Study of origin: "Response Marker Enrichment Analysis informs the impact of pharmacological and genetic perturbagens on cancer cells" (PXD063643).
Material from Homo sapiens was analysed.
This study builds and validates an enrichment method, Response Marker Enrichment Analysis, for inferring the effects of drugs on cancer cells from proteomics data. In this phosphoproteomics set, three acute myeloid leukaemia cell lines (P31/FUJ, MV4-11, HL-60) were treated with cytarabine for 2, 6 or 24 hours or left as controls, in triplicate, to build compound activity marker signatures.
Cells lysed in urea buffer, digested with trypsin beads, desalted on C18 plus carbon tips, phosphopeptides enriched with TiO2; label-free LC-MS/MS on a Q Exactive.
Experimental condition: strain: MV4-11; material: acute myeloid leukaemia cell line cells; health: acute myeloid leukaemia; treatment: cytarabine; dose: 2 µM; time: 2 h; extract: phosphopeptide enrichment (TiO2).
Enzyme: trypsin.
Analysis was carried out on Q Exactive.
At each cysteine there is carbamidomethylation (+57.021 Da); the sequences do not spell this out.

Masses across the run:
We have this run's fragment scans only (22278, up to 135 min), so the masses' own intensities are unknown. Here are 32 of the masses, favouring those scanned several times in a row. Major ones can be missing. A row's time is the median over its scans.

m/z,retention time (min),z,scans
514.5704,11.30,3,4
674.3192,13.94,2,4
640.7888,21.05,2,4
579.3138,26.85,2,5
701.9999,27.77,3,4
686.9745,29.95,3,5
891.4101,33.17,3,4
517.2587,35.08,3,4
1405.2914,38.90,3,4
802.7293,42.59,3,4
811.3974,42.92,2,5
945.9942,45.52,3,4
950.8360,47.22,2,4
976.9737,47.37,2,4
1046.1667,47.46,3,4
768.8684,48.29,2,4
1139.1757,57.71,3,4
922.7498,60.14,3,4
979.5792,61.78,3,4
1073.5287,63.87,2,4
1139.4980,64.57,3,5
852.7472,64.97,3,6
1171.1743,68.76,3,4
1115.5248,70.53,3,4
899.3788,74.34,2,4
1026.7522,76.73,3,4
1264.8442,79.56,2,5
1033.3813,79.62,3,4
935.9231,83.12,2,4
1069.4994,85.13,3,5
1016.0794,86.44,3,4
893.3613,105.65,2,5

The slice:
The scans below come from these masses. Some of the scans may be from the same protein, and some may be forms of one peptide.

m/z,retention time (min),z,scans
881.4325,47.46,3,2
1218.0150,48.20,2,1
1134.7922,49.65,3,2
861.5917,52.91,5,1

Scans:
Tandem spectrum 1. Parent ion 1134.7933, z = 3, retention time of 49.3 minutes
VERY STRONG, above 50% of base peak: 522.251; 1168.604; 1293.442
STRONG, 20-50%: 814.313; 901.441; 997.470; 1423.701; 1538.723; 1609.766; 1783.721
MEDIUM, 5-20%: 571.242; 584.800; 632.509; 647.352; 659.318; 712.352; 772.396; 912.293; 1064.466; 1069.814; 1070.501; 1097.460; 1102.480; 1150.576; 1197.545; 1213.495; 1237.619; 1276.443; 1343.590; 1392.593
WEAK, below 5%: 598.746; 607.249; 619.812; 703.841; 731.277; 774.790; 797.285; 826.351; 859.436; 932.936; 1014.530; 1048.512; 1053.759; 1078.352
Explained peaks:
1168.60 y10
522.25 y4
1293.44 b11-18
814.31 b7-98
1538.72 y13-98
1423.70 y12-98
1609.77 y14-98
997.47 y18-98(2+)
901.44 y7
1783.72 b17-98
1213.50 b11-98
584.80 y10(2+)
647.35 PGLELH internal
659.32 y5
1237.62 y11-98
712.35 y12-98(2+)
772.40 y6
1150.58 y10-18
912.29 b7
1078.35 b9-18
1014.53 y8
731.28 b6
607.25 b11-98(2+)
774.79 b14-18(2+)
Top candidate: CDDSPRT[Phospho]PSNTPSAEADWS[Phospho]PGLELHPDYK (confidence 75%); alternatively CDDS[Phospho]PRTPSNTPSAEADWS[Phospho]PGLELHPDYK (confidence 10%)
Protein: Deoxynucleoside triphosphate triphosphohydrolase SAMHD1 (SAMHD1, Q9Y3Z3)

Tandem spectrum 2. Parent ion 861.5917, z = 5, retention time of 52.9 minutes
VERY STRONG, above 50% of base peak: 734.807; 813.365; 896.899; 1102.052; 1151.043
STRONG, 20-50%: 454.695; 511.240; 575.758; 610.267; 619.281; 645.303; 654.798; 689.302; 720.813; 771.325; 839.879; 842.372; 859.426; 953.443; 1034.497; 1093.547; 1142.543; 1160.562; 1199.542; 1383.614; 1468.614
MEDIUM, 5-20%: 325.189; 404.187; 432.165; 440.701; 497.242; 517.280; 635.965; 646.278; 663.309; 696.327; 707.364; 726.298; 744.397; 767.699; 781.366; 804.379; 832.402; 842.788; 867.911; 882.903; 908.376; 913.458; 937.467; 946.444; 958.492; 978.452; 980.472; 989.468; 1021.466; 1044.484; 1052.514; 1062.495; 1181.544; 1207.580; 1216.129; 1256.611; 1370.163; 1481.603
Explained peaks:
734.81 b13(2+)
1151.04 y20-98(2+)
896.90 b16(2+)
953.44 b17(2+)
575.76 b10(2+)
654.80 b12(2+)
839.88 b15(2+)
454.70 b8(2+)
771.33 b7
619.28 b11(2+)
610.27 b11-18(2+)
511.24 b9(2+)
1468.61 b13
325.19 PLN internal
1207.58 y21-98(2+)
908.38 b8
1370.16 y23(2+)
726.30 b13-17(2+)
646.28 b12-17(2+)
867.91 y15-98(2+)
832.40 y7-98
1021.47 b9
635.97 b17(3+)
Top candidate: DREGPTDHLESACPLNLPLQNNHTAADMYLS[Phospho]PVRS[Phospho]PK (confidence 65%); alternatively DREGPTDHLESACPLNLPLQNNHTAADMY[Phospho]LSPVRS[Phospho]PK (confidence 10%); alternatively DREGPTDHLESACPLNLPLQNNHTAADMY[Phospho]LS[Phospho]PVRSPK (confidence 5%)
Protein: Retinoblastoma-associated protein (RB1, P06400)

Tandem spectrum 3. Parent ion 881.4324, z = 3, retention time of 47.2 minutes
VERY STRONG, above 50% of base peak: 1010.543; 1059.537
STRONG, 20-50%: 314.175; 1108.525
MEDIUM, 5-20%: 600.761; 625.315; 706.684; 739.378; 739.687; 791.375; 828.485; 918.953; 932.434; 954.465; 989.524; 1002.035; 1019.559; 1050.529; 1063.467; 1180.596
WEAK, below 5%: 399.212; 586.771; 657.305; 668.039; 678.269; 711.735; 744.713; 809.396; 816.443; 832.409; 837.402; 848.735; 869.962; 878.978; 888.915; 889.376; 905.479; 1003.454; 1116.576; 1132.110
Explained peaks:
1059.54 y19-98(2+)
1108.53 y19(2+)
314.18 b3
918.95 y16-98(2+)
954.47 y17-98(2+)
625.32 y5
932.43 y15(2+)
828.49 b16-98(2+)
1180.60 y21-98(2+)
791.38 y7-98
889.38 y7
1003.45 y17(2+)
888.92 y14(2+)
399.21 y3
Top candidate: ALELPLAASSIPRPRT[Phospho]PS[Phospho]PESHR (confidence 55%); alternatively ALELPLAASS[Phospho]IPRPRTPS[Phospho]PESHR (confidence 10%); alternatively ALELPLAASS[Phospho]IPRPRT[Phospho]PSPESHR (confidence 10%); alternatively ALELPLAAS[Phospho]SIPRPRTPS[Phospho]PESHR (confidence 5%)
Protein: Microtubule-associated protein 1S (MAP1S, Q66K74)

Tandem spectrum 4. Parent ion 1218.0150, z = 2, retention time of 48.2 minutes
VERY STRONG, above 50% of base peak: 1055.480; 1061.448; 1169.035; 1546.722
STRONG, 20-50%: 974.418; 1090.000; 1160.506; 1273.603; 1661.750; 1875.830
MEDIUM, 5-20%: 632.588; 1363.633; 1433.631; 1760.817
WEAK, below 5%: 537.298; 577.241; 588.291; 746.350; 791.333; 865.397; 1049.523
Explained peaks:
1055.48 y17(2+)
1061.45 y8
1169.04 parent-98(2+)
1546.72 y12
1090.00 y18-98(2+)
1661.75 y13
1160.51 y9
974.42 y7
1875.83 y15
1273.60 y10
1433.63 y11
1760.82 y14
1363.63 b13-98
791.33 b8-98
588.29 y4
577.24 b6-98
Top candidate: SAS[Phospho]PHDVDLCLVSPCEFEHR (confidence 95%)
Protein: Microtubule-associated protein 1S (MAP1S, Q66K74)

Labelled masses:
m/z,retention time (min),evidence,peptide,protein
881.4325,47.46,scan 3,ALELPLAASSIPRPRT[Phospho]PS[Phospho]PESHR (site uncertain),MAP1S
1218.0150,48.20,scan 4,SAS[Phospho]PHDVDLCLVSPCEFEHR,MAP1S
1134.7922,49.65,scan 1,CDDSPRT[Phospho]PSNTPSAEADWS[Phospho]PGLELHPDYK (site uncertain),SAMHD1
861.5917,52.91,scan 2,DREGPTDHLESACPLNLPLQNNHTAADMYLS[Phospho]PVRS[Phospho]PK (site uncertain),RB1

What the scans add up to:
- Scans 3 and 4: 2 peptides of Microtubule-associated protein 1S (MAP1S, Q66K74). These scans cover residues 623-645 and 729-748 of its 1059 residues.